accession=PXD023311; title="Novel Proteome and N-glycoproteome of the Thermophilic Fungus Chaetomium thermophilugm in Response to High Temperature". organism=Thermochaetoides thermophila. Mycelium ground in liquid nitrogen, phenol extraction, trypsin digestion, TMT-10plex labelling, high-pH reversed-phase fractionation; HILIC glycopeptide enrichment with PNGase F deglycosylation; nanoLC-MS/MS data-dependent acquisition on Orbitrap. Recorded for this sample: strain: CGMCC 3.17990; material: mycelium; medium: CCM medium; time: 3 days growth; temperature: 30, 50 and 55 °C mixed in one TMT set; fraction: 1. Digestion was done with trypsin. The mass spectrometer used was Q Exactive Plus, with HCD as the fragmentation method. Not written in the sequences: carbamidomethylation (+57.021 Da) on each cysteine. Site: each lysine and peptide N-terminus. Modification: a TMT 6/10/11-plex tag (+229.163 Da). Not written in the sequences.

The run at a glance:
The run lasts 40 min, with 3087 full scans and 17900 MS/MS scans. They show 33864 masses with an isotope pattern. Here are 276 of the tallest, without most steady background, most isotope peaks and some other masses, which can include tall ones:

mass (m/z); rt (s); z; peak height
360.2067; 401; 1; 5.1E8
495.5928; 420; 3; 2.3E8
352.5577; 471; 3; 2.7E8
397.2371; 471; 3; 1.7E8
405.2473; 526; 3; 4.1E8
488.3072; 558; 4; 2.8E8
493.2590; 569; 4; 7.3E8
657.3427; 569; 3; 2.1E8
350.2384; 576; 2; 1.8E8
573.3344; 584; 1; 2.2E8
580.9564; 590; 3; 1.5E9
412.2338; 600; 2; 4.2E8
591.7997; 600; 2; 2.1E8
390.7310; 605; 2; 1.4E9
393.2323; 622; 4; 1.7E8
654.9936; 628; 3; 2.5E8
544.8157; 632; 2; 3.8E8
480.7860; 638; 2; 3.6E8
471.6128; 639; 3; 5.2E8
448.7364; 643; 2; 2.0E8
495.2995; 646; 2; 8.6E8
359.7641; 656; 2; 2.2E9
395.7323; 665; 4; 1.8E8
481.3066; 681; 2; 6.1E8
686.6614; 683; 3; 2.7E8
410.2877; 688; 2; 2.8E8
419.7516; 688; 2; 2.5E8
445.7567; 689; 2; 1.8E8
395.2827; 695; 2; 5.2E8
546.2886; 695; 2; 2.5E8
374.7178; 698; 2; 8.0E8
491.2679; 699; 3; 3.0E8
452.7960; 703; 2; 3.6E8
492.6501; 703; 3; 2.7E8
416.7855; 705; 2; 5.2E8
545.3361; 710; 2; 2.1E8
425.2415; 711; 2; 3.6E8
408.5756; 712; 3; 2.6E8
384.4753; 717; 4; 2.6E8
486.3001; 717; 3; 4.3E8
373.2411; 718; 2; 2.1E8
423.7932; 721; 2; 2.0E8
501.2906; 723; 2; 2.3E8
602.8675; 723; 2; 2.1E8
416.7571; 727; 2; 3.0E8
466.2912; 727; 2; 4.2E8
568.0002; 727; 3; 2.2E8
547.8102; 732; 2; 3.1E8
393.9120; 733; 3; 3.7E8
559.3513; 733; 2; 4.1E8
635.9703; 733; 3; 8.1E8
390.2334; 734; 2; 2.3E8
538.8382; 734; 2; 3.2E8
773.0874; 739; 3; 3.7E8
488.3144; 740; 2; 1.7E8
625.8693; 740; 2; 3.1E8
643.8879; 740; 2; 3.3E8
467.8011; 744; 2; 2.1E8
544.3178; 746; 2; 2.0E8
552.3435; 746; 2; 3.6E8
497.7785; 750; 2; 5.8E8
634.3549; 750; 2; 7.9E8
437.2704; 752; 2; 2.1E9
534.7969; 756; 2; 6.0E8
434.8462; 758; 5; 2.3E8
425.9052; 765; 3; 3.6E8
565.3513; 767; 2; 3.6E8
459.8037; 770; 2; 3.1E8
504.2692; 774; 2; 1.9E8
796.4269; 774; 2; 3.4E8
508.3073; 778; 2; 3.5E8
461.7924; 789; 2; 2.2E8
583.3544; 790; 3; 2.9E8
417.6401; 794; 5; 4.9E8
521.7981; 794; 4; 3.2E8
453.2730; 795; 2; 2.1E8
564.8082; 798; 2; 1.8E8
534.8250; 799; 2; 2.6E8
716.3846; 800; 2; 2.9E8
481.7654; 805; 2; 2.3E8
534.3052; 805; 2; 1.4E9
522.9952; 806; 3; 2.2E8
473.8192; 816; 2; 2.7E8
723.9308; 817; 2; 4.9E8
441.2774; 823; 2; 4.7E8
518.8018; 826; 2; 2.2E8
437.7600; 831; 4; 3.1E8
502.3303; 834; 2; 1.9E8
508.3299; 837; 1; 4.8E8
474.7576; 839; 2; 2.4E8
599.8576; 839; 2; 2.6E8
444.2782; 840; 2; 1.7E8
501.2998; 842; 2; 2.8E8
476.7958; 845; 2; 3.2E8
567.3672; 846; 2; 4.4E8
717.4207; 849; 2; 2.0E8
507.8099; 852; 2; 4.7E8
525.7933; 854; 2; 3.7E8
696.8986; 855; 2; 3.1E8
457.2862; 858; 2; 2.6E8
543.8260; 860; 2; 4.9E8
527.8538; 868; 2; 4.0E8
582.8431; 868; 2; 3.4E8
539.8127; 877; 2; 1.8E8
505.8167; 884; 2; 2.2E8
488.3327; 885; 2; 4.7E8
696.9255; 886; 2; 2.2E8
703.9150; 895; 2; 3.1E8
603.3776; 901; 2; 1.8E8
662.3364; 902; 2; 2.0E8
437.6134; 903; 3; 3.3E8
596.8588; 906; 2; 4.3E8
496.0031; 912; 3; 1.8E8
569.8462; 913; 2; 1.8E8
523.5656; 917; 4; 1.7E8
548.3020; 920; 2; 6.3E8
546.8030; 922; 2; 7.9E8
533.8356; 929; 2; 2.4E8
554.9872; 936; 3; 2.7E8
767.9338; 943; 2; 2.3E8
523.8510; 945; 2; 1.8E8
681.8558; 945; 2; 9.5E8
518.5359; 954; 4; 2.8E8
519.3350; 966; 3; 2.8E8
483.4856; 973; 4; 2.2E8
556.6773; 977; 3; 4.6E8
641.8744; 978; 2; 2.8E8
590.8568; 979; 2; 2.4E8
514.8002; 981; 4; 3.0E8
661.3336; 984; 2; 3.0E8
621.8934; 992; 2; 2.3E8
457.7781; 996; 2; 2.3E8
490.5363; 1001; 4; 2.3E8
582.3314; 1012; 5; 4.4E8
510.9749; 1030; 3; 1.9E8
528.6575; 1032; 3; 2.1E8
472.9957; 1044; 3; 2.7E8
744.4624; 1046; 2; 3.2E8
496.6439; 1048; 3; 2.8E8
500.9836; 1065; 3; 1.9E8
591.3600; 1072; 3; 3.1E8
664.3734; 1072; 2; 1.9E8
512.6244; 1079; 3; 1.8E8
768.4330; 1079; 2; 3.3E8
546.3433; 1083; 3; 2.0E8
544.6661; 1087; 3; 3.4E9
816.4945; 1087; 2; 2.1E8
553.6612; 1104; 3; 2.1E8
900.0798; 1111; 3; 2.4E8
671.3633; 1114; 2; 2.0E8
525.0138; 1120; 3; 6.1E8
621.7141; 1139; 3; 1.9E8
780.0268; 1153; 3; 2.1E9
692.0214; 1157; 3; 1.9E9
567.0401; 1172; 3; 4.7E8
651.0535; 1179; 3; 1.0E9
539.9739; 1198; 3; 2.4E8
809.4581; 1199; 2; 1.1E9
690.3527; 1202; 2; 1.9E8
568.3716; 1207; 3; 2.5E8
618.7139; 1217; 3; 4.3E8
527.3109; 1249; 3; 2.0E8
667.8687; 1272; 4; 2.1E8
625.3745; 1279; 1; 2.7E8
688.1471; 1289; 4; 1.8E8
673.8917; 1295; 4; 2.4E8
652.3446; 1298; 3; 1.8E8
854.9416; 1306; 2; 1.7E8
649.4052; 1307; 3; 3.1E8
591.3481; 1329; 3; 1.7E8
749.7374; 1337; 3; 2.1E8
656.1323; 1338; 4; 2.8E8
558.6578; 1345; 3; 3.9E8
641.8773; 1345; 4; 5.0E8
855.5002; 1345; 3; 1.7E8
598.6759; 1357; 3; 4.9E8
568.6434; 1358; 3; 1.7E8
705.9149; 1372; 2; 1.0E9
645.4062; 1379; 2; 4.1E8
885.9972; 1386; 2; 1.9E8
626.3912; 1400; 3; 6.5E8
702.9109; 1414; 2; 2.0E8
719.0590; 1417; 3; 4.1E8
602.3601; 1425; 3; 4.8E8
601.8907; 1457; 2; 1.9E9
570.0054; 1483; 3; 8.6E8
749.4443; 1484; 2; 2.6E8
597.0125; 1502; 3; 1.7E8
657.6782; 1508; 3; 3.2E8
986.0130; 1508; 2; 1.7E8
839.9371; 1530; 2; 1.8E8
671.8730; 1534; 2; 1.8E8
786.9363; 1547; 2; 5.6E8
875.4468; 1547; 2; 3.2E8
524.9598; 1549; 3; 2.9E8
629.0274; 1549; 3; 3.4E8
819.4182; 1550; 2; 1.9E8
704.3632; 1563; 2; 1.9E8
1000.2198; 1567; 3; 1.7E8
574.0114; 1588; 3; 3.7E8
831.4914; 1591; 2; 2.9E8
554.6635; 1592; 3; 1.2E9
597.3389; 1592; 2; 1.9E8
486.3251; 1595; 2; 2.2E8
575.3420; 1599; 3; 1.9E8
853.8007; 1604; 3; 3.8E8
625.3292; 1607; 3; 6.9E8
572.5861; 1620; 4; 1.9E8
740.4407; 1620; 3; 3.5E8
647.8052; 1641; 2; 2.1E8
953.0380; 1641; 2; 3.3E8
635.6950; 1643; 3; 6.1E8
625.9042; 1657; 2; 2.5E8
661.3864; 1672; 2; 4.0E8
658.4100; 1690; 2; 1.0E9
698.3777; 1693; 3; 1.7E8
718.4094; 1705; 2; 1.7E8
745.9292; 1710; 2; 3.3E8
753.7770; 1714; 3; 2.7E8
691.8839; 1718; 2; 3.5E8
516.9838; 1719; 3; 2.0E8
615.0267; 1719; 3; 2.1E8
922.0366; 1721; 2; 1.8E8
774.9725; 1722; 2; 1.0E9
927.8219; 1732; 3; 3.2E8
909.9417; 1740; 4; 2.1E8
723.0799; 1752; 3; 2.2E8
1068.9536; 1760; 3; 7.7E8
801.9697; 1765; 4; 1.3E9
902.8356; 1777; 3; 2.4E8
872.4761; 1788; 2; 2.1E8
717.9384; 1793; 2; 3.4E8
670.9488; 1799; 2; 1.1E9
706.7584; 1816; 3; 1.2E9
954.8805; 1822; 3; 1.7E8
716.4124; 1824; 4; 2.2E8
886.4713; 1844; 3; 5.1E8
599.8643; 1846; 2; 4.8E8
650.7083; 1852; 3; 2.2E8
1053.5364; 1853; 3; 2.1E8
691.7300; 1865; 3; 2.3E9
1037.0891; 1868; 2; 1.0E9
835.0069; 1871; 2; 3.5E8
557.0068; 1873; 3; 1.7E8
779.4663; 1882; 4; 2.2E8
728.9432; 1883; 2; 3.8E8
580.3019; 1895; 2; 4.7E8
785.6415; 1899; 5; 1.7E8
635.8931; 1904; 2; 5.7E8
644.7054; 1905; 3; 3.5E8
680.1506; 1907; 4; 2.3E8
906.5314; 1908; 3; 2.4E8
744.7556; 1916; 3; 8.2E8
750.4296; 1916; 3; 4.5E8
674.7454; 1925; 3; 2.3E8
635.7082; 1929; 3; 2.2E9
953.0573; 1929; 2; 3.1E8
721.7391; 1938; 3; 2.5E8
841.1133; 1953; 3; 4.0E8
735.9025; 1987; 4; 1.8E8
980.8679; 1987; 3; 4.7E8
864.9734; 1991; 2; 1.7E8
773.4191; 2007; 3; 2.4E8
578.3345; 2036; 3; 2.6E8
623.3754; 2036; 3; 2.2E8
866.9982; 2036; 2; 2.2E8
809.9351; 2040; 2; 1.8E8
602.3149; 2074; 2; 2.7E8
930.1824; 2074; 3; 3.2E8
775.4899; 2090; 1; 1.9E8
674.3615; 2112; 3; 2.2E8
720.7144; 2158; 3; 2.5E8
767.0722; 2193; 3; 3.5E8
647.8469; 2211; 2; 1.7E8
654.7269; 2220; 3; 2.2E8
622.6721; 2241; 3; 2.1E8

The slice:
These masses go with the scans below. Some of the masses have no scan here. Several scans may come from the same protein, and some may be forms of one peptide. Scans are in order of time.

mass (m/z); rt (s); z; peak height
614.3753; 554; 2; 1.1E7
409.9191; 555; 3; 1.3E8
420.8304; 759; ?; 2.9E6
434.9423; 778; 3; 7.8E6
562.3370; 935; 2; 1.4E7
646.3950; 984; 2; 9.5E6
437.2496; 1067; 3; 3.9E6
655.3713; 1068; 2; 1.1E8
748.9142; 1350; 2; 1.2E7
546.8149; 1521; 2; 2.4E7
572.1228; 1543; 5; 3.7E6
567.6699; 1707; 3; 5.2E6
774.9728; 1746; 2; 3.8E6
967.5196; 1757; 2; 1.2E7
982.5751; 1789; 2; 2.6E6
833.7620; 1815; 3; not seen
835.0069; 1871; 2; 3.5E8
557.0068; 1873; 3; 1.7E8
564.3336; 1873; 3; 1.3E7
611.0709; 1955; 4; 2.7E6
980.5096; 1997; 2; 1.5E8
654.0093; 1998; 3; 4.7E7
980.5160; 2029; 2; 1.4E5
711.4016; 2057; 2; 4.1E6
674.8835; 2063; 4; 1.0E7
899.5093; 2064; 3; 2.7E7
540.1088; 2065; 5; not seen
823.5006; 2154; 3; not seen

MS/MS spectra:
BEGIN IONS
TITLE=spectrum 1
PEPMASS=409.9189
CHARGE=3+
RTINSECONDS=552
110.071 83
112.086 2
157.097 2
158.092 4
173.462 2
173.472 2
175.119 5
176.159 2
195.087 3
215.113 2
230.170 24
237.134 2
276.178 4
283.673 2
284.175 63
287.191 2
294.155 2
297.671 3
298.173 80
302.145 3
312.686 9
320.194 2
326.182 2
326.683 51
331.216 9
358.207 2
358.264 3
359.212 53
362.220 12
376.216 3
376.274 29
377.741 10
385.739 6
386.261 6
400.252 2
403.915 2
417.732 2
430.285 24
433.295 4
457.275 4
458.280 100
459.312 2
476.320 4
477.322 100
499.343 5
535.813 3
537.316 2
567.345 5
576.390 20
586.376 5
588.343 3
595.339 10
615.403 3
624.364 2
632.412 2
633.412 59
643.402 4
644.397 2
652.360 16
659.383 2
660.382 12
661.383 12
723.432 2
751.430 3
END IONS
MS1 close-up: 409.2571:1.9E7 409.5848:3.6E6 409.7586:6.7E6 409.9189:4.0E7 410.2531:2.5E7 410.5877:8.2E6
Matched peaks: imm H = 110.07, int(GV) = 157.10, int(HG) = 195.09, whole tag = 230.17, int(VH) = 237.13, int(VHG) = 294.16, b3²⁺ = 298.17, b4²⁺ = 326.68, a1 = 331.22, y1-H2O = 358.26, b1 = 359.21, b5²⁺ = 376.22, y1 = 376.27, y5²⁺ = 385.74, parent-H2O³⁺ = 403.92, b6-H2O²⁺ = 417.73, a2 = 430.29, b2 = 458.28, y2-H2O = 459.31, y2 = 477.32, a3 = 567.35, y3 = 576.39, b3 = 595.34, y4-H2O = 615.40, a4 = 624.36, y4 = 633.41, b4 = 652.36, a5 = 723.43, b5 = 751.43
Proposed peptide: EVHGVTK
Match probability: 0.99

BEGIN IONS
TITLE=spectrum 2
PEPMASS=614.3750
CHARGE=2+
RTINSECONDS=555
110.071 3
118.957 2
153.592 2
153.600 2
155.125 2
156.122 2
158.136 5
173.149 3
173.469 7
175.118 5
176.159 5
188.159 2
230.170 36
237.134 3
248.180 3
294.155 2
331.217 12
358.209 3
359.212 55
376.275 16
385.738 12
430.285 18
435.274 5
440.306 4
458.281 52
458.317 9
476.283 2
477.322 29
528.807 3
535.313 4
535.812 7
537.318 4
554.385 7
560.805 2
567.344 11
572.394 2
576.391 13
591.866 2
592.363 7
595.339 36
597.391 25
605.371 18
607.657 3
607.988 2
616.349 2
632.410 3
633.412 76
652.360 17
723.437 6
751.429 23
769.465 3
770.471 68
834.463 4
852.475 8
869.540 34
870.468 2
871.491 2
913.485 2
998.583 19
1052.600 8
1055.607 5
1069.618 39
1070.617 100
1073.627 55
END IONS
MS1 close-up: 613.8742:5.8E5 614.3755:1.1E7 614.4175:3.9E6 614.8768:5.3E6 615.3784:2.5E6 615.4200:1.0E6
Same neutral mass as scan 1, at another charge and at about the same time. Shared peaks include that scan's b3, b4, b5, y1, y2, y3, y4 and y5²⁺.
Matched peaks: imm H = 110.07, whole tag = 230.17, int(VH) = 237.13, int(VHG) = 294.16, a1 = 331.22, b1 = 359.21, y1 = 376.28, y5²⁺ = 385.74, a2 = 430.29, y6²⁺ = 435.27, b2 = 458.28, y2 = 477.32, a3 = 567.34, y3 = 576.39, b3 = 595.34, parent-H2O²⁺ = 605.37, y4 = 633.41, b4 = 652.36, a5 = 723.44, b5 = 751.43, y5 = 770.47, b6-H2O = 834.46, b6 = 852.48, y6 = 869.54
Proposed peptide: EVHGVTK
Match probability: 0.99

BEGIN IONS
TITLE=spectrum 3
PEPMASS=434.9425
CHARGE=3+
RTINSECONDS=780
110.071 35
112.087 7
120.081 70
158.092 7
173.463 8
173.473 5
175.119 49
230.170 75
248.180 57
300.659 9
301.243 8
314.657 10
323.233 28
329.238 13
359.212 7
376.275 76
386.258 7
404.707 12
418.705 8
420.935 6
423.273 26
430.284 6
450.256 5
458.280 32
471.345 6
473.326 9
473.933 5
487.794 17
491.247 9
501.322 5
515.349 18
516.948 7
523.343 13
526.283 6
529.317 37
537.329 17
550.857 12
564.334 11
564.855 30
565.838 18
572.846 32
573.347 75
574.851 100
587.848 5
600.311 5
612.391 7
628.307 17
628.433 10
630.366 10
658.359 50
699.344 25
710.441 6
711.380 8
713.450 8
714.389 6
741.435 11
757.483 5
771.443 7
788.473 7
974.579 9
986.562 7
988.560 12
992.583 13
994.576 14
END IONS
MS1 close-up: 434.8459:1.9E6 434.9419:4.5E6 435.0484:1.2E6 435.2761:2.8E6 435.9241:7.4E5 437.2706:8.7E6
Matched peaks: imm R-NH3 = 112.09, y1-NH3 = 158.09, y1 = 175.12, whole tag = 230.17, a1 = 301.24, y3²⁺ = 323.23, b1 = 329.24, y5²⁺ = 423.27, a2 = 430.28, b2 = 458.28, y6²⁺ = 487.79, a3 = 501.32, y2-NH3 = 515.35, b3 = 529.32, b6²⁺ = 564.86, y3-NH3 = 628.43, a4 = 630.37, b4 = 658.36, b5 = 771.44, y6 = 974.58
Proposed peptide: VEAELKR
Match probability: 0.99

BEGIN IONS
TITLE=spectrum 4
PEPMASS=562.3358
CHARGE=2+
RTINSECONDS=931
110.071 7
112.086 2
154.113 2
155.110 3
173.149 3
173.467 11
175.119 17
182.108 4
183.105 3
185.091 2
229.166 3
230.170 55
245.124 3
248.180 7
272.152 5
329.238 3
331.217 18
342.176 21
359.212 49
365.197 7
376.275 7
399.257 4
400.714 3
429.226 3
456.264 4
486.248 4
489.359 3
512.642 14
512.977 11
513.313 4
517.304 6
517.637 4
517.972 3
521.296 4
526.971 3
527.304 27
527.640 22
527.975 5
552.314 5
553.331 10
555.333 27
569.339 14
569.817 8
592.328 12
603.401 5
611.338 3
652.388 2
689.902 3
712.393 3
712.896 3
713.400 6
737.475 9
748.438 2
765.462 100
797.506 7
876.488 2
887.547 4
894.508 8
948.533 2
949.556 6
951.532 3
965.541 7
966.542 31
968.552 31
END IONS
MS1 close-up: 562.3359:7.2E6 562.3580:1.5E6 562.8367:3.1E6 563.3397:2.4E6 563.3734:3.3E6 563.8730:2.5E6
Matched peaks: imm R-NH3 = 112.09, y1 = 175.12, int(PS) = 185.09, whole tag = 230.17, y2-NH3 = 245.12, a1 = 331.22, y3-NH3 = 342.18, b1 = 359.21, b2 = 456.26, y5-NH3 = 552.31, parent-H2O²⁺ = 553.33, b3 = 555.33, y5 = 569.34, b4 = 652.39, a5 = 737.48, y7-NH3 = 748.44, b5 = 765.46, b7 = 949.56
Proposed peptide: EPVPLPSR
Match probability: 0.99

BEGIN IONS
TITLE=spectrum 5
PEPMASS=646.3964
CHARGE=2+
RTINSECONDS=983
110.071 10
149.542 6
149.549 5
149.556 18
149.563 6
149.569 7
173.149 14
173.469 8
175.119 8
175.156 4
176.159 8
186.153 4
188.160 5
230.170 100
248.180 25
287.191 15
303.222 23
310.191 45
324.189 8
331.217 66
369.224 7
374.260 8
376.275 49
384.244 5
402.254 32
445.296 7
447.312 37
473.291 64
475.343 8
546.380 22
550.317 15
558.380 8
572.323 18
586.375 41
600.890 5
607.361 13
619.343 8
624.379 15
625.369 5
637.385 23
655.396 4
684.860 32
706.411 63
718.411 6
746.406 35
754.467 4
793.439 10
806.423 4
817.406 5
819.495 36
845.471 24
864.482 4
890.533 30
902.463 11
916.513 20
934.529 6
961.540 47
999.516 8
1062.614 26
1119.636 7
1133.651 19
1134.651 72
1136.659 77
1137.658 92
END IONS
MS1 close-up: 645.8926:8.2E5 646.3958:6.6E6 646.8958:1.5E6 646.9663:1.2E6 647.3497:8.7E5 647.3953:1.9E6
Matched peaks: whole tag = 230.17, a1 = 303.22, b1 = 331.22, a2 = 374.26, y1 = 376.28, b2-H2O = 384.24, b2 = 402.25, a3 = 445.30, y2 = 447.31, b3 = 473.29, y3 = 546.38, a4 = 558.38, b4 = 586.38, parent-H2O²⁺ = 637.39, y4 = 706.41, a5 = 718.41, b5 = 746.41, y5 = 819.50, b6 = 845.47, y6 = 890.53, b7 = 916.51
Proposed peptide: TAAICVAK
Match probability: 0.90

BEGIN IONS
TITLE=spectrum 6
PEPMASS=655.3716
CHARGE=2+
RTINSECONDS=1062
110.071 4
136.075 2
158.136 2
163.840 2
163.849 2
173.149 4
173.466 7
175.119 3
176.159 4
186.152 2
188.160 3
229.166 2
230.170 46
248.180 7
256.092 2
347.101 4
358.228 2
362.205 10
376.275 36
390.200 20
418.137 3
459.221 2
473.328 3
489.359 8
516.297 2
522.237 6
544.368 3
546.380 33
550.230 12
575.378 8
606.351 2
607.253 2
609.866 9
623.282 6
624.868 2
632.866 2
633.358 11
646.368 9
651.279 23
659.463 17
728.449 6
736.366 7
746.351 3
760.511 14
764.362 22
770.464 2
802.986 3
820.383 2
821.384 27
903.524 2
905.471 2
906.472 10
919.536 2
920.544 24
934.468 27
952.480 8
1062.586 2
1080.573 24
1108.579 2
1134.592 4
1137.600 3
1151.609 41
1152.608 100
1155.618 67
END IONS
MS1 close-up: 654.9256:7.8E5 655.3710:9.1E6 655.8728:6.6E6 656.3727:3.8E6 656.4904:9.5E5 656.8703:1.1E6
Matched peaks: whole tag = 230.17, a1 = 362.21, y1 = 376.28, b1 = 390.20, y2 = 489.36, a2 = 522.24, y3 = 546.38, b2 = 550.23, a3 = 623.28, parent-H2O²⁺ = 646.37, b3 = 651.28, y4 = 659.46, a4 = 736.37, b4-H2O = 746.35, y5 = 760.51, b4 = 764.36, b5 = 821.38, y6-NH3 = 903.52, a6 = 906.47, y6 = 920.54, b6 = 934.47
Proposed peptide: CCTLGIK
Match probability: 0.99

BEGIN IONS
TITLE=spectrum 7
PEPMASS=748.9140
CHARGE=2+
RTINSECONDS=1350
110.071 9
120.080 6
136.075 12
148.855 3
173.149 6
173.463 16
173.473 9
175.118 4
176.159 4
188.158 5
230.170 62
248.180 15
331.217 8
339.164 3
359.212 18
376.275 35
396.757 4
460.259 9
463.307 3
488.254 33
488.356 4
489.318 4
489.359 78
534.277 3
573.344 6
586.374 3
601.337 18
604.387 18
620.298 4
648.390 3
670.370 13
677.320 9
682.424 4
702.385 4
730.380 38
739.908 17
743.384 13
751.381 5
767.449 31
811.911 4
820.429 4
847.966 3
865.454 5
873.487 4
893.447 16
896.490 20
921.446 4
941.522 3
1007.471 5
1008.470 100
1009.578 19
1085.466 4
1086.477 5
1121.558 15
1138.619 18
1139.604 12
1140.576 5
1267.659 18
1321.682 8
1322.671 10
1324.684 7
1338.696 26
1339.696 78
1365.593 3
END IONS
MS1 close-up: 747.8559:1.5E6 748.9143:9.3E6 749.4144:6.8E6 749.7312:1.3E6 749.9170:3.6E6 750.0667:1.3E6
Matched peaks: imm Y = 136.08, whole tag = 230.17, a1 = 331.22, b1 = 359.21, y1 = 376.28, a2 = 460.26, b2 = 488.25, y2 = 489.36, a3 = 573.34, y3-H2O = 586.37, b3 = 601.34, y3 = 604.39, a4 = 702.39, b4 = 730.38, parent-H2O²⁺ = 739.91, y4 = 767.45, a5 = 865.45, b5 = 893.45, y5 = 896.49, b6 = 1008.47, y6 = 1009.58, b7 = 1121.56, y7 = 1138.62
Proposed peptide: EELEYDLK
Match probability: 0.99

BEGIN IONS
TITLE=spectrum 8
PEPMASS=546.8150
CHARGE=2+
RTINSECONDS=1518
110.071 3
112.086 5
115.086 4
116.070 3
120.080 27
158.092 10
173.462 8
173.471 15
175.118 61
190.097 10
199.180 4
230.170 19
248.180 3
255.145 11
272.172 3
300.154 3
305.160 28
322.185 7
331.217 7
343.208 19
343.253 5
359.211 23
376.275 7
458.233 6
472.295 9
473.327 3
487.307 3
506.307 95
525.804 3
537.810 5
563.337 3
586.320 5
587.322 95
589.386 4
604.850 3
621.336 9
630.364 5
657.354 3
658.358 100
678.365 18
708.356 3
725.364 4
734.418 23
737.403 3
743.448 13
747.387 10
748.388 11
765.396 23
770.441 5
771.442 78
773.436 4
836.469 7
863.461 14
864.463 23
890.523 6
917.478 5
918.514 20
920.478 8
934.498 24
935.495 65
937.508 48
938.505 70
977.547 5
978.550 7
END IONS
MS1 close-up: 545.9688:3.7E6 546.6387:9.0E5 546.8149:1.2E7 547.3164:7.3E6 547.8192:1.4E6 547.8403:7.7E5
Matched peaks: imm R-NH3 = 112.09, imm F = 120.08, y1-NH3 = 158.09, y1 = 175.12, whole tag = 230.17, int(IDA) = 300.15, y2-NH3 = 305.16, y2 = 322.19, a1 = 331.22, b1 = 359.21, b2 = 472.30, y4 = 506.31, parent-H2O²⁺ = 537.81, b3 = 587.32, y5 = 621.34, a4 = 630.36, b4 = 658.36, y6 = 734.42, a5 = 743.45, b5 = 771.44, b6 = 918.51
Proposed peptide: EIDAIFR
Match probability: 0.99

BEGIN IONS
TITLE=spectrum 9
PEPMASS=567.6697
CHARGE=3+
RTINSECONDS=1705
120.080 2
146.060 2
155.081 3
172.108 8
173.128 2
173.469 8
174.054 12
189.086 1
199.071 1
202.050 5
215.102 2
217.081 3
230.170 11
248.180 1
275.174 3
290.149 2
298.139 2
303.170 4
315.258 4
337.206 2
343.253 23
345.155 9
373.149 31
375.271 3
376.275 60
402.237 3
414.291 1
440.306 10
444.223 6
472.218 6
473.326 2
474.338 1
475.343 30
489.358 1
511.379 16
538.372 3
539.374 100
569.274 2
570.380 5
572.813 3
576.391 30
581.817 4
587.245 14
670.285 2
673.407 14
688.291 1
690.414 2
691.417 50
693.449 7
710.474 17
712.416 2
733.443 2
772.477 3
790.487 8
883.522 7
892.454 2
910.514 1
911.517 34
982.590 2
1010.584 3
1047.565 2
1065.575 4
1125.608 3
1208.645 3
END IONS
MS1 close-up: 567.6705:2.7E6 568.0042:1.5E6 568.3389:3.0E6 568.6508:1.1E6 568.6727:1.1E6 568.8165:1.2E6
Matched peaks: int(PG) = 155.08, int(DT-CO) = 189.09, int(DT-H2O) = 199.07, int(VD) = 215.10, int(DT) = 217.08, whole tag = 230.17, a1 = 315.26, y4-H2O²⁺ = 337.21, b1 = 343.25, int(PGW(diox)) = 373.15, y1 = 376.28, b2 = 440.31, int(VPGW(diox)) = 472.22, y2 = 475.34, a3 = 511.38, b3 = 539.37, int(PVPGW(diox)) = 569.27, y8-H2O²⁺ = 572.81, y3 = 576.39, y8²⁺ = 581.82, int(PGW(diox)VD) = 587.25, y4-H2O = 673.41, int(PGW(diox)VDT) = 688.29, y4 = 691.42, b5 = 693.45, y5-H2O = 772.48, y5 = 790.49, a6 = 883.52, b6 = 911.52, a7 = 982.59, b7 = 1010.58, y7-H2O = 1047.57, y7 = 1065.58, b8 = 1125.61, b9-H2O = 1208.65
Proposed peptide: LPVPGW(diox)VDTVK
Match probability: 0.90

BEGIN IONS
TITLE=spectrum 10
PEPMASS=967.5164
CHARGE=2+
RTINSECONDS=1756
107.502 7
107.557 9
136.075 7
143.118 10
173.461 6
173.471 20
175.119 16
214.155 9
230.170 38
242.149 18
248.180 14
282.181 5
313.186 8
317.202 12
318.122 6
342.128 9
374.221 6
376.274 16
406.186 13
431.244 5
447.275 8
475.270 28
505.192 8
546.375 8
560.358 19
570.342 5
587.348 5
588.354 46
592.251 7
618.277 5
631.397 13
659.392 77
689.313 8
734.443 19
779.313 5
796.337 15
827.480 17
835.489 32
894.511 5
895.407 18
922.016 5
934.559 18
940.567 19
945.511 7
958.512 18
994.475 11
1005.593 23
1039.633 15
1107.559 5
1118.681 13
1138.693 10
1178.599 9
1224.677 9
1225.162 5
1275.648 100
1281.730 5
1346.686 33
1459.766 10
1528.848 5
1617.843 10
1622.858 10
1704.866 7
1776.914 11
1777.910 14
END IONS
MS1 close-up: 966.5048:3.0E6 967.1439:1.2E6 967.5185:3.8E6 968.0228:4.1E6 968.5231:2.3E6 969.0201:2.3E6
Matched peaks: y1 = 175.12, whole tag = 230.17, int(LAP) = 282.18, b1 = 317.20, y2-NH3 = 318.12, b2 = 374.22, y3 = 406.19, a3 = 447.28, b3 = 475.27, a4 = 560.36, b4-H2O = 570.34, b4 = 588.35, y5 = 592.25, a5 = 631.40, b5 = 659.39, y7-NH3 = 779.31, y7 = 796.34, b7 = 827.48, y8 = 895.41, b8 = 940.57, parent-H2O²⁺ = 958.51, y9 = 994.48, b9 = 1039.63, y10 = 1107.56, b10 = 1138.69, y11 = 1178.60, y12 = 1275.65, y13 = 1346.69, y14 = 1459.77, b14 = 1528.85, y16 = 1617.84
Proposed peptide: SGTLAPALVVGFGEACR
Match probability: 0.99

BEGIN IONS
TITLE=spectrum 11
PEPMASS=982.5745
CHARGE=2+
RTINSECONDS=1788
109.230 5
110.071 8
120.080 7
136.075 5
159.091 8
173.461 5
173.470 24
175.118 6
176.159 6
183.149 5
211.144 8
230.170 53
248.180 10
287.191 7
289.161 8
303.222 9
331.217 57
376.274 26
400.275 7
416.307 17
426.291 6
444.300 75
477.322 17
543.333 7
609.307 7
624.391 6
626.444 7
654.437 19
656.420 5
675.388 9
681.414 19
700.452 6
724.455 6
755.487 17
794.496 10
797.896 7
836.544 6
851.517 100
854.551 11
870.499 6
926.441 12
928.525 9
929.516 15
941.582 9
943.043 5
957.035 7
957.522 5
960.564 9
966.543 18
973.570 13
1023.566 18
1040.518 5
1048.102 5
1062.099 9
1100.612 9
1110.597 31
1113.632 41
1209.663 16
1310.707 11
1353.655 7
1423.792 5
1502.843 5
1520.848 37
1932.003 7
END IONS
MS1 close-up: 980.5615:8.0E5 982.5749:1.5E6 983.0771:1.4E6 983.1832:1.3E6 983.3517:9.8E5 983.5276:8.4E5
Matched peaks: imm F = 120.08, int(LP-CO) = 183.15, int(LP) = 211.14, whole tag = 230.17, a1 = 303.22, b1 = 331.22, y1 = 376.27, a2 = 416.31, b2-H2O = 426.29, b2 = 444.30, y2 = 477.32, y3 = 624.39, a4 = 626.44, b4 = 654.44, y4 = 681.41, b5 = 755.49, y5 = 794.50, b6-H2O = 836.54, y6 = 851.52, b6 = 854.55, b7 = 941.58, y7 = 966.54, parent-H2O²⁺ = 973.57, y8 = 1023.57, y9 = 1110.60, b9 = 1113.63, y10 = 1209.66, y11 = 1310.71, y12 = 1423.79, y13-H2O = 1502.84, y13 = 1520.85
Proposed peptide: TLPLTVSGN(deam)GLGFTK
Match probability: 0.99

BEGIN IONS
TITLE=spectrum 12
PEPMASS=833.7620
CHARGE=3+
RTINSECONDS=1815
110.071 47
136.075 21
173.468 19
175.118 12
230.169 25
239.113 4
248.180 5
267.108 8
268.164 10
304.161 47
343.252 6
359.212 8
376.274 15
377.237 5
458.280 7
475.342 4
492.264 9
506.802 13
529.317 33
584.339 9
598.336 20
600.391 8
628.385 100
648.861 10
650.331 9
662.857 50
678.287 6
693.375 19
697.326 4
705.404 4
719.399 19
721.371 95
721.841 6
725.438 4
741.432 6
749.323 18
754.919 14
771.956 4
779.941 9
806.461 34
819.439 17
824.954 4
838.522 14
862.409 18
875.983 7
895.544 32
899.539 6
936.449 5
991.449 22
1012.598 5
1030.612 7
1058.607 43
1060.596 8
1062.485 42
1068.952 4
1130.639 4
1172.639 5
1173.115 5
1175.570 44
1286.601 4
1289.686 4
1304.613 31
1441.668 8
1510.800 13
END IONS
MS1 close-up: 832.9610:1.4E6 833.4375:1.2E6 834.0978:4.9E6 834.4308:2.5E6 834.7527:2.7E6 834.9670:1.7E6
Matched peaks: imm H = 110.07, imm Y = 136.08, y1 = 175.12, whole tag = 230.17, int(HE-CO) = 239.11, int(HE) = 267.11, int(AVP) = 268.16, y2 = 304.16, b1 = 359.21, b2 = 458.28, b3 = 529.32, b9²⁺ = 598.34, a4 = 600.39, b4 = 628.39, b10²⁺ = 662.86, y5 = 678.29, int(PIGYHE) = 697.33, b11²⁺ = 719.40, b5 = 725.44, y6 = 749.32, b12²⁺ = 754.92, b13²⁺ = 819.44, b6 = 838.52, y7 = 862.41, b14²⁺ = 875.98, b7 = 895.54, y16²⁺ = 936.45, y8 = 991.45, a8 = 1030.61, b8 = 1058.61, y9 = 1062.49, y10 = 1175.57, y11-H2O = 1286.60, y11 = 1304.61, y12 = 1441.67
Proposed peptide: EVAVPIGYHELAELACVDER
Match probability: 0.99

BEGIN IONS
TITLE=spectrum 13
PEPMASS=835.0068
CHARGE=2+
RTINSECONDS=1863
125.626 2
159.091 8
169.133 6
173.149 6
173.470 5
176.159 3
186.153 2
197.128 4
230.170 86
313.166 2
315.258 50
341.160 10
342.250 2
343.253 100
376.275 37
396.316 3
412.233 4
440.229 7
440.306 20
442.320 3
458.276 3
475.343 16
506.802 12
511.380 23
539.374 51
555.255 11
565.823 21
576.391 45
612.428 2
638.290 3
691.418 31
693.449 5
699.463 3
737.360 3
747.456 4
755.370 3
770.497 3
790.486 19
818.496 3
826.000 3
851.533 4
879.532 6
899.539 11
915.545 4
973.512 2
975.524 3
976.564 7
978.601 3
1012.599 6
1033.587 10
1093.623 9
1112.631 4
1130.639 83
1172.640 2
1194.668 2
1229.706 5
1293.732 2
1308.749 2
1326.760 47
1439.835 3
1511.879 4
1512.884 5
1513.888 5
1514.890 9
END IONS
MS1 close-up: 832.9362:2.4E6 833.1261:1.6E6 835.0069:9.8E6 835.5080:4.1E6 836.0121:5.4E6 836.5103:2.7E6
Relative to scan 9, this peptide measures about 31.99 Da lighter. Shared peaks include that scan's b2, b3, b5, y1, y2, y3, y4 and y5. Moved by the same mass, divided by the ion's charge: scan 9's b6 to 879.53, b7 to 978.60, b8 to 1093.62, y7 to 1033.59, y8²⁺ to 565.82.
Matched peaks: imm W = 159.09, int(PV-CO) = 169.13, int(PV) = 197.13, whole tag = 230.17, a1 = 315.26, int(PGW) = 341.16, b1 = 343.25, y1 = 376.28, int(VPGW) = 440.23, b2 = 440.31, y2 = 475.34, a3 = 511.38, b3 = 539.37, int(PGWVD) = 555.26, y8²⁺ = 565.82, y3 = 576.39, y4 = 691.42, b5 = 693.45, y5 = 790.49, parent-H2O²⁺ = 826.00, a6 = 851.53, b6 = 879.53, y6 = 976.56, b7 = 978.60, y7 = 1033.59, b8 = 1093.62, y8-H2O = 1112.63, y8 = 1130.64, b9 = 1194.67, y9 = 1229.71, b10 = 1293.73, y10-H2O = 1308.75, y10 = 1326.76
Proposed peptide: LPVPGWVDTVK
Match probability: 0.99

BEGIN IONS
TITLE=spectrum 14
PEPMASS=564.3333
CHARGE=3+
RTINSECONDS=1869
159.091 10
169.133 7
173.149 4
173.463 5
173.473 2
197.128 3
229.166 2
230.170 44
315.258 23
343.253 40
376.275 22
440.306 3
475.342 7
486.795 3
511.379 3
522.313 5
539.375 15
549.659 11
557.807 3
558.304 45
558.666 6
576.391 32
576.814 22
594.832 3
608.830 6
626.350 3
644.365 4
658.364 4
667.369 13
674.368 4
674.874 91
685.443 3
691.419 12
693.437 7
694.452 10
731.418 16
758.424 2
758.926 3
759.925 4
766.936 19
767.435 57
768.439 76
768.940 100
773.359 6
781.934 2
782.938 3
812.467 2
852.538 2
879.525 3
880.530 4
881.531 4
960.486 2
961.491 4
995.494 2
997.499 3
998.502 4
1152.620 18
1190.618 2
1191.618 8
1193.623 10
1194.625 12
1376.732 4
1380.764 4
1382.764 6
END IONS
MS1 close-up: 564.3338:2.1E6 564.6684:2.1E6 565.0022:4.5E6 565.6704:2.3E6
Relative to scan 13, this peptide measures about 21.98 Da heavier. Shared peaks include scan 13's b1, b2, b3, b6, y1, y2 and y3. Moved by the same mass, divided by the ion's charge: scan 13's y5 to 812.47, y8 to 1152.62, y8²⁺ to 576.81.
Matched peaks: imm W = 159.09, whole tag = 230.17, a1 = 315.26, b1 = 343.25, y1 = 376.28, b2 = 440.31, y2 = 475.34, a3 = 511.38, b3 = 539.38, y3 = 576.39, y8²⁺ = 576.81, y9²⁺ = 626.35, y10²⁺ = 674.87, y5 = 812.47, b6 = 879.53, y8 = 1152.62
Proposed peptide: LPVPGWVDTVK with a sodium ion in place of a proton (+21.982 Da); the site is not settled
Match probability: 0.90

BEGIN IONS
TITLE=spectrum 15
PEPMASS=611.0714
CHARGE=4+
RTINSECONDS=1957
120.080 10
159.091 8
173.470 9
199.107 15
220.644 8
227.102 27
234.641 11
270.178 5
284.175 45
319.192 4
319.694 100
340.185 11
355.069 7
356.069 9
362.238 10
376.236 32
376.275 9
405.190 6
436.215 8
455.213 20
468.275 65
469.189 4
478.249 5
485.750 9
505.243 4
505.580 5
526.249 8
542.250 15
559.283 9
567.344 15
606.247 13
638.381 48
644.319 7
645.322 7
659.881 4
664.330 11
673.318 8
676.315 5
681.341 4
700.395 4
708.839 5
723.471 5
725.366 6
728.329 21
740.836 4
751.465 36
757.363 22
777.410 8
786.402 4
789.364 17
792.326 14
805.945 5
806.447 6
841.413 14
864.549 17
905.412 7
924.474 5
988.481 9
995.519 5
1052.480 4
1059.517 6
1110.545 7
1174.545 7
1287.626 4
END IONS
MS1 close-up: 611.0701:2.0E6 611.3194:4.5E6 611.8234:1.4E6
Matched peaks: imm F = 120.08, imm W = 159.09, int(PE-CO) = 199.11, int(PE) = 227.10, b2²⁺ = 234.64, b3²⁺ = 284.18, b4²⁺ = 319.69, int(LPE) = 340.19, b5²⁺ = 376.24, y3-CH4SO = 405.19, int(PELD) = 455.21, b2 = 468.28, y3 = 469.19, int(PELDA) = 526.25, y4-CH4SO = 542.25, b3 = 567.34, y4 = 606.25, b4 = 638.38, y10-CH4SO²⁺ = 644.32, b10²⁺ = 659.88, int(PELDAF) = 673.32, y10²⁺ = 676.32, y11-CH4SO²⁺ = 708.84, a5 = 723.47, y5-CH4SO = 728.33, y11²⁺ = 740.84, b5 = 751.47, y12-CH4SO²⁺ = 757.36, y12²⁺ = 789.36, y5 = 792.33, y6-CH4SO = 841.41, b6 = 864.55, y6 = 905.41, y7-CH4SO = 988.48, y7 = 1052.48, y8-CH4SO = 1059.52, y9-CH4SO = 1174.55, y10-CH4SO = 1287.63
Proposed peptide: THVALLPELDAFLWHM(ox)M(ox)R
Match probability: 0.99

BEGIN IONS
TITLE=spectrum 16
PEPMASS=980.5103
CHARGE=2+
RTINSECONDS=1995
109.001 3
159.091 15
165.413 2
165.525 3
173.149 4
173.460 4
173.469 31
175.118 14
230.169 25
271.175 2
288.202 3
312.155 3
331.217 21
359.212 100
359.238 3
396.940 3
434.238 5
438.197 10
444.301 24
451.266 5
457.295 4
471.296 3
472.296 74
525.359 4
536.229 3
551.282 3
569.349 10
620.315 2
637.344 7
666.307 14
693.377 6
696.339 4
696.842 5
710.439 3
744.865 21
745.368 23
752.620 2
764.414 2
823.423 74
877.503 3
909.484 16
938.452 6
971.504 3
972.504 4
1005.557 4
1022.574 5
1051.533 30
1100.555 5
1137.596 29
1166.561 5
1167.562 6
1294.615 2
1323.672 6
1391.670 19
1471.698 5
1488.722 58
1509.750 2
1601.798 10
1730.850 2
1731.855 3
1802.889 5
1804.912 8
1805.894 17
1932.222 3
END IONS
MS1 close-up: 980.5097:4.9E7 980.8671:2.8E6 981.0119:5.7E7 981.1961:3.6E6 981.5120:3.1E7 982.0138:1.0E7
Matched peaks: imm W = 159.09, y1 = 175.12, whole tag = 230.17, y2-NH3 = 271.18, y2 = 288.20, a1 = 331.22, b1 = 359.21, y3-NH3 = 434.24, int(PPQD) = 438.20, a2 = 444.30, y3 = 451.27, b2 = 472.30, int(WWY) = 536.23, int(PPQDI) = 551.28, b3 = 569.35, y4-NH3 = 620.32, y4 = 637.34, int(PPQDID) = 666.31, y10²⁺ = 696.34, y10²⁺ M+1 = 696.84, y11²⁺ = 744.87, y11²⁺ M+1 = 745.37, y5 = 823.42, b6 = 909.48, y6 = 938.45, parent-H2O²⁺ = 971.50, b7 = 1022.57, y7 = 1051.53, b8 = 1137.60, y8 = 1166.56, y8 M+1 = 1167.56, y9 = 1294.62, b9 = 1323.67, y10 = 1391.67, y11-NH3 = 1471.70, y11 = 1488.72, b10 = 1509.75, y12 = 1601.80
Proposed peptide: ELPPQDIDWWYIR
Match probability: 0.99
Further peaks fit a co-eluting peptide: NIPGVETCPVDALNLLQLAPGGHLGR [z=3] - b2 = 457.30, y7 = 693.38, b5 = 710.44, y8 = 764.41, y9 = 877.50, y10 = 1005.56, b8 = 1100.56

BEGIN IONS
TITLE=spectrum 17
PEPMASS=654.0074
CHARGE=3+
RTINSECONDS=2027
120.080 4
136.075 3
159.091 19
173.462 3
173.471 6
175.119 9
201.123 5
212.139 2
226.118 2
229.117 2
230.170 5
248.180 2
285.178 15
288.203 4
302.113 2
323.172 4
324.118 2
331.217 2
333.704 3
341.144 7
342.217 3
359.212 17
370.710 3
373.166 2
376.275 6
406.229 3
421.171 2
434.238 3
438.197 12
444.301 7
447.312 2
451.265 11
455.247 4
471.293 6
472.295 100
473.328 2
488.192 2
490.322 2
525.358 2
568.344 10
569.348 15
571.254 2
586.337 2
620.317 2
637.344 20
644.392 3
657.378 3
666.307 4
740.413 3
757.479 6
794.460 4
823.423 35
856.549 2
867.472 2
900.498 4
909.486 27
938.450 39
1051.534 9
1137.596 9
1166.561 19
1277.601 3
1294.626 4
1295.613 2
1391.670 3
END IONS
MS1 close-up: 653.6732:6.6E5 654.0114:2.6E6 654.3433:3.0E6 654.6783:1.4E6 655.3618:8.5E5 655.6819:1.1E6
Same neutral mass as scan 16, in a different charge state. Shared peaks include that scan's y3, y4, y5, y6, y7, y8, y9 and y10.
Matched peaks: imm Y = 136.08, imm W = 159.09, y1 = 175.12, int(DI-CO) = 201.12, int(PQ) = 226.12, int(DI) = 229.12, whole tag = 230.17, y2 = 288.20, int(DW) = 302.11, int(PPQ) = 323.17, a1 = 331.22, int(PQD) = 341.14, b1 = 359.21, int(WW) = 373.17, y3-NH3 = 434.24, int(PPQD) = 438.20, a2 = 444.30, y3 = 451.27, b2 = 472.30, int(DWW) = 488.19, b3 = 569.35, y4-NH3 = 620.32, y4 = 637.34, int(PPQDID) = 666.31, b5 = 794.46, y5 = 823.42, b6 = 909.49, y6 = 938.45, y7 = 1051.53, b8 = 1137.60, y8 = 1166.56, y9-NH3 = 1277.60, y9 = 1294.63, y10 = 1391.67
Proposed peptide: ELPPQDIDWWYIR
Match probability: 0.99

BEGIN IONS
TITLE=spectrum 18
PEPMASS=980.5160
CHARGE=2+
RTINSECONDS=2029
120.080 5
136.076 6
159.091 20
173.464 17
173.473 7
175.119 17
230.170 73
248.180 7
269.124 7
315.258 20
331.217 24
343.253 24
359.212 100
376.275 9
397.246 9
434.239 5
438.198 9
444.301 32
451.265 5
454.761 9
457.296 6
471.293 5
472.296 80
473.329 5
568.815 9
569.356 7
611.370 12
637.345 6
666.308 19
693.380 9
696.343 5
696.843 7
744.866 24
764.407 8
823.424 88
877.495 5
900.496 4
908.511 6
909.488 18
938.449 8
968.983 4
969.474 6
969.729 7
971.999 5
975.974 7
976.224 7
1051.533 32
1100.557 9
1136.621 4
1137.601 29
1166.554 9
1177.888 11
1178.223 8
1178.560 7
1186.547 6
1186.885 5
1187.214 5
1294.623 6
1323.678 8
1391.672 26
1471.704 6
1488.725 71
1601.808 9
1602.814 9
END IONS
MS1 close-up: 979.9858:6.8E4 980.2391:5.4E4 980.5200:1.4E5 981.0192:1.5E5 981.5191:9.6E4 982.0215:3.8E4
The same precursor as scan 16. The peaks in common include scan 16's y7, y8, y9, y10, y10²⁺, y11, y11²⁺ and y12.
Matched peaks: imm Y = 136.08, imm W = 159.09, y1 = 175.12, whole tag = 230.17, a1 = 331.22, b1 = 359.21, y3-NH3 = 434.24, int(PPQD) = 438.20, a2 = 444.30, y3 = 451.27, b2 = 472.30, y4 = 637.35, int(PPQDID) = 666.31, y10²⁺ = 696.34, y10²⁺ M+1 = 696.84, y11²⁺ = 744.87, y5 = 823.42, b6 = 909.49, y6 = 938.45, parent-NH3²⁺ = 972.00, y7 = 1051.53, b8 = 1137.60, y8 = 1166.55, y9 = 1294.62, b9 = 1323.68, y10 = 1391.67, y11-NH3 = 1471.70, y11 = 1488.73, y12 = 1601.81, y12 M+1 = 1602.81
Proposed peptide: ELPPQDIDWWYIR
Match probability: 0.90

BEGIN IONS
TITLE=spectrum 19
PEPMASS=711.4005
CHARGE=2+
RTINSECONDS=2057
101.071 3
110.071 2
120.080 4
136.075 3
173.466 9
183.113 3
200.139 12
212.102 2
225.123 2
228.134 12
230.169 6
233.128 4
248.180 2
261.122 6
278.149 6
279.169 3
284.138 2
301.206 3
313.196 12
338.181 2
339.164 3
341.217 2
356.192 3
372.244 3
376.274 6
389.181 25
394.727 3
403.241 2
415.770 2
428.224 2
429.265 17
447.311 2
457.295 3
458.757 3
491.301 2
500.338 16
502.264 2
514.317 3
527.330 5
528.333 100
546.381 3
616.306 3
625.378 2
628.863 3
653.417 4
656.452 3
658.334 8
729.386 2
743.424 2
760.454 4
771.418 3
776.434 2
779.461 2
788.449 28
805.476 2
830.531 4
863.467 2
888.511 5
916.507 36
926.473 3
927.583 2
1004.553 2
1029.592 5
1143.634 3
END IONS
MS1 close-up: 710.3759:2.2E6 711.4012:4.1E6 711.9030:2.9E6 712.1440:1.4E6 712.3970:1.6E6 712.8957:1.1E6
Matched peaks: imm Q = 101.07, imm F = 120.08, imm Y = 136.08, int(IN-CO) = 200.14, int(IN) = 228.13, whole tag = 230.17, int(PY-CO) = 233.13, int(PY) = 261.12, y2 = 279.17, b1 = 301.21, int(INL) = 341.22, int(QIN) = 356.19, b2 = 372.24, int(PYQ) = 389.18, b3 = 429.27, a4 = 500.34, int(PYQI) = 502.26, b4 = 528.33, int(PYQIN) = 616.31, int(PYQINL) = 729.39, a6 = 760.45, b6 = 788.45, a7 = 888.51, b7 = 916.51, b8 = 1029.59, b9 = 1143.63
Proposed peptide: AAGVPYQINLF
Match probability: 0.99

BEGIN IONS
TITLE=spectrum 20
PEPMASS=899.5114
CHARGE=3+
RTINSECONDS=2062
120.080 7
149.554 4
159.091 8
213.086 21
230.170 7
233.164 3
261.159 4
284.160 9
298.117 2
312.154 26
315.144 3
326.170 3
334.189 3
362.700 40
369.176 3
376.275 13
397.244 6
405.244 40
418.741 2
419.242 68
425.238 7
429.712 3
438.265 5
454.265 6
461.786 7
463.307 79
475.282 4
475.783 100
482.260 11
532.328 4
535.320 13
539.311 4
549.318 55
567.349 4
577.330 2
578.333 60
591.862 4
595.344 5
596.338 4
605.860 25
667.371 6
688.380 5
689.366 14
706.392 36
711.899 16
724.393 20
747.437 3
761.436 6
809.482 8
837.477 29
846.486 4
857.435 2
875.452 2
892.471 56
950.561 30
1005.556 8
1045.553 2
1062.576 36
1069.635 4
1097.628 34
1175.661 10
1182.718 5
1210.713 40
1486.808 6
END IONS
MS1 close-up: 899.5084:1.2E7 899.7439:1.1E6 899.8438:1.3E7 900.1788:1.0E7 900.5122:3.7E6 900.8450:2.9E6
Matched peaks: imm F = 120.08, imm W = 159.09, int(PD) = 213.09, whole tag = 230.17, int(LF-CO) = 233.16, int(LF) = 261.16, int(PDV) = 312.15, int(WQ) = 315.14, int(LPD) = 326.17, b5²⁺ = 334.19, b6²⁺ = 362.70, y1 = 376.28, b7²⁺ = 419.24, int(LPDV) = 425.24, b2 = 438.27, y2 = 463.31, b8²⁺ = 475.78, int(PDVIG) = 482.26, b3 = 539.31, b9²⁺ = 549.32, y3 = 578.33, int(PDVIGI) = 595.34, b4 = 596.34, b10²⁺ = 605.86, b5 = 667.37, y4-H2O = 688.38, y4-NH3 = 689.37, y4 = 706.39, b12²⁺ = 711.90, b6 = 724.39, b13²⁺ = 761.44, a7 = 809.48, b7 = 837.48, b15²⁺ = 846.49, y5-NH3 = 875.45, y5 = 892.47, b8 = 950.56, y6 = 1005.56, y7-NH3 = 1045.55, y7 = 1062.58, a9 = 1069.64, b9 = 1097.63, y8 = 1175.66, a10 = 1182.72, b10 = 1210.71, y11 = 1486.81
Proposed peptide: AHTGAGILFLPDVIGIWQN(deam)SK
Match probability: 0.99

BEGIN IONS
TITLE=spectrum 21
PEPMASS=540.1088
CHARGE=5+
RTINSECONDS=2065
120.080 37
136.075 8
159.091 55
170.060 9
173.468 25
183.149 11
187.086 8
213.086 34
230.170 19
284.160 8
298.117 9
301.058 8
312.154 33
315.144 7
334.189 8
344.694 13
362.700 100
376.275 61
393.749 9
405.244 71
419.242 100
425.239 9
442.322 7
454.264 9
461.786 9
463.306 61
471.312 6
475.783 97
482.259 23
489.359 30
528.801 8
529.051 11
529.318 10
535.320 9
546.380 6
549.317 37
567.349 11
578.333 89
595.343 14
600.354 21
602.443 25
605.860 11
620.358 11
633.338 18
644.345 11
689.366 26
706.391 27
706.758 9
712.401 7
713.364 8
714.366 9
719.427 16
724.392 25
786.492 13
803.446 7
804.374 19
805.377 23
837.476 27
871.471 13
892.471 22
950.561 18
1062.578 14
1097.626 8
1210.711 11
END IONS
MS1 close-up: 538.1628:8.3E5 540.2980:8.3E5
The same neutral mass as scan 20, at another charge and at about the same time. The peaks in common include that scan's b10, b10²⁺, y1, y2, y3, y4, y5 and y7.
Matched peaks: imm F = 120.08, imm W = 159.09, int(PD) = 213.09, whole tag = 230.17, int(PDV) = 312.15, int(WQ) = 315.14, b5²⁺ = 334.19, y4-H2O²⁺ = 344.69, b6²⁺ = 362.70, y1 = 376.28, b7²⁺ = 419.24, int(LPDV) = 425.24, y2 = 463.31, b8²⁺ = 475.78, int(PDVIG) = 482.26, b9²⁺ = 549.32, y3 = 578.33, int(PDVIGI) = 595.34, b10²⁺ = 605.86, y4-NH3 = 689.37, y4 = 706.39, b6 = 724.39, b7 = 837.48, y5 = 892.47, b8 = 950.56, y7 = 1062.58, b9 = 1097.63, b10 = 1210.71
Proposed peptide: AHTGAGILFLPDVIGIWQN(deam)SK
Match probability: 0.99

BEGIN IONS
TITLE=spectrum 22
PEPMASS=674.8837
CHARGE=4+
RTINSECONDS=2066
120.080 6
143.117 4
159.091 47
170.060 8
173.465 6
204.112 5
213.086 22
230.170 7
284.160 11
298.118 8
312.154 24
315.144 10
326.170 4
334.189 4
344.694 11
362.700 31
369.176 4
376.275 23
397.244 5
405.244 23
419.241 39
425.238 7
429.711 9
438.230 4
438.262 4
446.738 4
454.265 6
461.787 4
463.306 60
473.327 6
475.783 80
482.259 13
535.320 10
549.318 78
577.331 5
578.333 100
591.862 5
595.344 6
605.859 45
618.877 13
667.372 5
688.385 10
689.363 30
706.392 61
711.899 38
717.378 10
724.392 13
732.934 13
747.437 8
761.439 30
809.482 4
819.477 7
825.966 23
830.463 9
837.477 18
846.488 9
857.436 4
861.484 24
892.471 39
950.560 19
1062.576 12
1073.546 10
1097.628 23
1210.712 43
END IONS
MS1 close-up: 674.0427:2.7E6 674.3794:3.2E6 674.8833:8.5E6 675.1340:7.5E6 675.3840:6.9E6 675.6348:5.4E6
The same neutral mass as scan 21, in a different charge state and at about the same time. Shared peaks include scan 21's b10, b10²⁺, y1, y2, y3, y4, y5 and y7.
Matched peaks: imm F = 120.08, imm W = 159.09, int(PD) = 213.09, whole tag = 230.17, int(PDV) = 312.15, int(WQ) = 315.14, int(LPD) = 326.17, b5²⁺ = 334.19, y4-H2O²⁺ = 344.69, b6²⁺ = 362.70, y1 = 376.28, b7²⁺ = 419.24, int(LPDV) = 425.24, y5-NH3²⁺ = 438.23, b2 = 438.26, y5²⁺ = 446.74, y2 = 463.31, b8²⁺ = 475.78, int(PDVIG) = 482.26, b9²⁺ = 549.32, y3 = 578.33, int(PDVIGI) = 595.34, b10²⁺ = 605.86, b5 = 667.37, y4-H2O = 688.39, y4-NH3 = 689.36, y4 = 706.39, b12²⁺ = 711.90, b6 = 724.39, b13²⁺ = 761.44, a7 = 809.48, b7 = 837.48, b15²⁺ = 846.49, y5 = 892.47, b8 = 950.56, y7 = 1062.58, b9 = 1097.63, b10 = 1210.71
Proposed peptide: AHTGAGILFLPDVIGIWQN(deam)SK
Match probability: 0.99

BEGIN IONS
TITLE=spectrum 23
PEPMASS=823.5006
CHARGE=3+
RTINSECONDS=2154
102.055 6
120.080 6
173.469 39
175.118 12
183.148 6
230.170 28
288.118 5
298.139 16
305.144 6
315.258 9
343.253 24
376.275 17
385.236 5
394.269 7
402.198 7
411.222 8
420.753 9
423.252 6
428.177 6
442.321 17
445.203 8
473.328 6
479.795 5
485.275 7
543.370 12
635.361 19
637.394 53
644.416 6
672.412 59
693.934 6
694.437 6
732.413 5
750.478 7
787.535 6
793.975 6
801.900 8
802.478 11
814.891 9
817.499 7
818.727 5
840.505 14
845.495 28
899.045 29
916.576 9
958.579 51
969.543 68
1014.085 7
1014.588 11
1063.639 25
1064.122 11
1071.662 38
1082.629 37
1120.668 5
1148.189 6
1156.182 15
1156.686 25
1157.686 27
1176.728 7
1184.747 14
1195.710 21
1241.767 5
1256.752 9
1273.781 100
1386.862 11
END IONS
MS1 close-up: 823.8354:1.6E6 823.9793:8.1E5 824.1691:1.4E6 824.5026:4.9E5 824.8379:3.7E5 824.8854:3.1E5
Matched peaks: imm E = 102.06, imm F = 120.08, y1 = 175.12, whole tag = 230.17, int(EPA) = 298.14, a1 = 315.26, b1 = 343.25, y5²⁺ = 394.27, int(PAEI) = 411.22, b2 = 442.32, b3 = 543.37, y9²⁺ = 637.39, a4 = 644.42, b4 = 672.41, y10²⁺ = 693.93, y10²⁺ M+1 = 694.44, y11²⁺ = 750.48, y5 = 787.54, parent-H2O³⁺ = 817.50, b6 = 840.51, y14²⁺ = 899.05, y6 = 916.58, b7 = 969.54, y16²⁺ = 1014.09, y16²⁺ M+1 = 1014.59, y7 = 1063.64, b8 = 1082.63, y8 = 1176.73, b9 = 1195.71, y9-NH3 = 1256.75, y9 = 1273.78, y10 = 1386.86
Proposed peptide: LVTEPAEIIPLFEAALKR
Match probability: 0.99

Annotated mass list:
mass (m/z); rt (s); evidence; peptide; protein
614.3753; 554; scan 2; EVHGVTK; Putative cytoplasm protein (G0S8P8)
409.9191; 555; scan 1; EVHGVTK; Putative cytoplasm protein (G0S8P8)
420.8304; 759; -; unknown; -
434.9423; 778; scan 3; VEAELKR; DNA replication licensing factor MCM5 (G0S7R5)
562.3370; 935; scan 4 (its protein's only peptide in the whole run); EPVPLPSR; Uncharacterized protein (G0S3C6) (rests on one peptide)
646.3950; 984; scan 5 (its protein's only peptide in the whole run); TAAICVAK; AP complex subunit beta (G0S302) (rests on one peptide)
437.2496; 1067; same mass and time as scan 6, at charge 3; CCTLGIK; Putative cytoplasm protein (G0S8P8)
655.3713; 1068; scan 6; CCTLGIK; Putative cytoplasm protein (G0S8P8)
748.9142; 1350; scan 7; EELEYDLK; cysteine desulfurase (G0SDB9)
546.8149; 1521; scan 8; EIDAIFR; Xaa-Pro aminopeptidase (G0S5L9)
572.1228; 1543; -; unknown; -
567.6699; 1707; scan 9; LPVPGW(diox)VDTVK; 40S ribosomal protein S19-like protein (G0SFK8)
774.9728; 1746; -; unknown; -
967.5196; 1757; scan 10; SGTLAPALVVGFGEACR; cysteine desulfurase (G0SDB9)
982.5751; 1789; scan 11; TLPLTVSGN(deam)GLGFTK; Xaa-Pro aminopeptidase (G0S5L9)
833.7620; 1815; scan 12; EVAVPIGYHELAELACVDER; N-acetyltransferase-like protein (G0S7A1)
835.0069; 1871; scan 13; LPVPGWVDTVK; 40S ribosomal protein S19-like protein (G0SFK8)
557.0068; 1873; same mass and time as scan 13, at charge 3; LPVPGWVDTVK; 40S ribosomal protein S19-like protein (G0SFK8)
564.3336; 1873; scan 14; LPVPGWVDTVK, carrying a sodium ion in place of a proton (+21.982 Da) at an undetermined site; 40S ribosomal protein S19-like protein (G0SFK8)
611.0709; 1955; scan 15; THVALLPELDAFLWHM(ox)M(ox)R; N-acetyltransferase-like protein (G0S7A1)
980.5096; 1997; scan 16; ELPPQDIDWWYIR; 40S ribosomal protein S19-like protein (G0SFK8)
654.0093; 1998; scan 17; ELPPQDIDWWYIR; 40S ribosomal protein S19-like protein (G0SFK8)
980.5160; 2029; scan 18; ELPPQDIDWWYIR; 40S ribosomal protein S19-like protein (G0SFK8)
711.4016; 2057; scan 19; AAGVPYQINLF; Putative cytoplasm protein (G0S8P8)
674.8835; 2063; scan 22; AHTGAGILFLPDVIGIWQN(deam)SK; Putative cytoplasm protein (G0S8P8)
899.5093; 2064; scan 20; AHTGAGILFLPDVIGIWQN(deam)SK; Putative cytoplasm protein (G0S8P8)
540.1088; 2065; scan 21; AHTGAGILFLPDVIGIWQN(deam)SK; Putative cytoplasm protein (G0S8P8)
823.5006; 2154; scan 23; LVTEPAEIIPLFEAALKR; DNA replication licensing factor MCM5 (G0S7R5)

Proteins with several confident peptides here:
- Scans 1, 2, 6, 19, 20, 21 and 22: 4 peptides of Putative cytoplasm protein (CTHT_0039900, G0S8P8, Chaetomium thermophilum). These scans cover residues 9-15, 42-62, 129-135 and 204-214 of its 252 residues.
- Scans 3 and 23: 2 peptides of DNA replication licensing factor MCM5 (CTHT_0028550, G0S7R5, Chaetomium thermophilum). These scans cover residues 78-95 and 641-647 of its 702 residues.
- Scans 7 and 10: 2 peptides of cysteine desulfurase (CTHT_0051230, G0SDB9, Chaetomium thermophilum). These scans cover residues 360-376 and 380-387 of its 523 residues.
- Scans 8 and 11: 2 peptides of Xaa-Pro aminopeptidase (CTHT_0024740, G0S5L9, Chaetomium thermophilum). These scans cover residues 262-268 and 327-341 of its 604 residues.
- Scans 9, 13, 14, 16, 17 and 18: 2 peptides of 40S ribosomal protein S19-like protein (CTHT_0071200, G0SFK8, Chaetomium thermophilum). These scans cover residues 29-39 and 45-57 of its 153 residues.
- Scans 12 and 15: 2 peptides of N-acetyltransferase-like protein (CTHT_0036120, G0S7A1, Chaetomium thermophilum). These scans cover residues 214-233 and 247-264 of its 406 residues.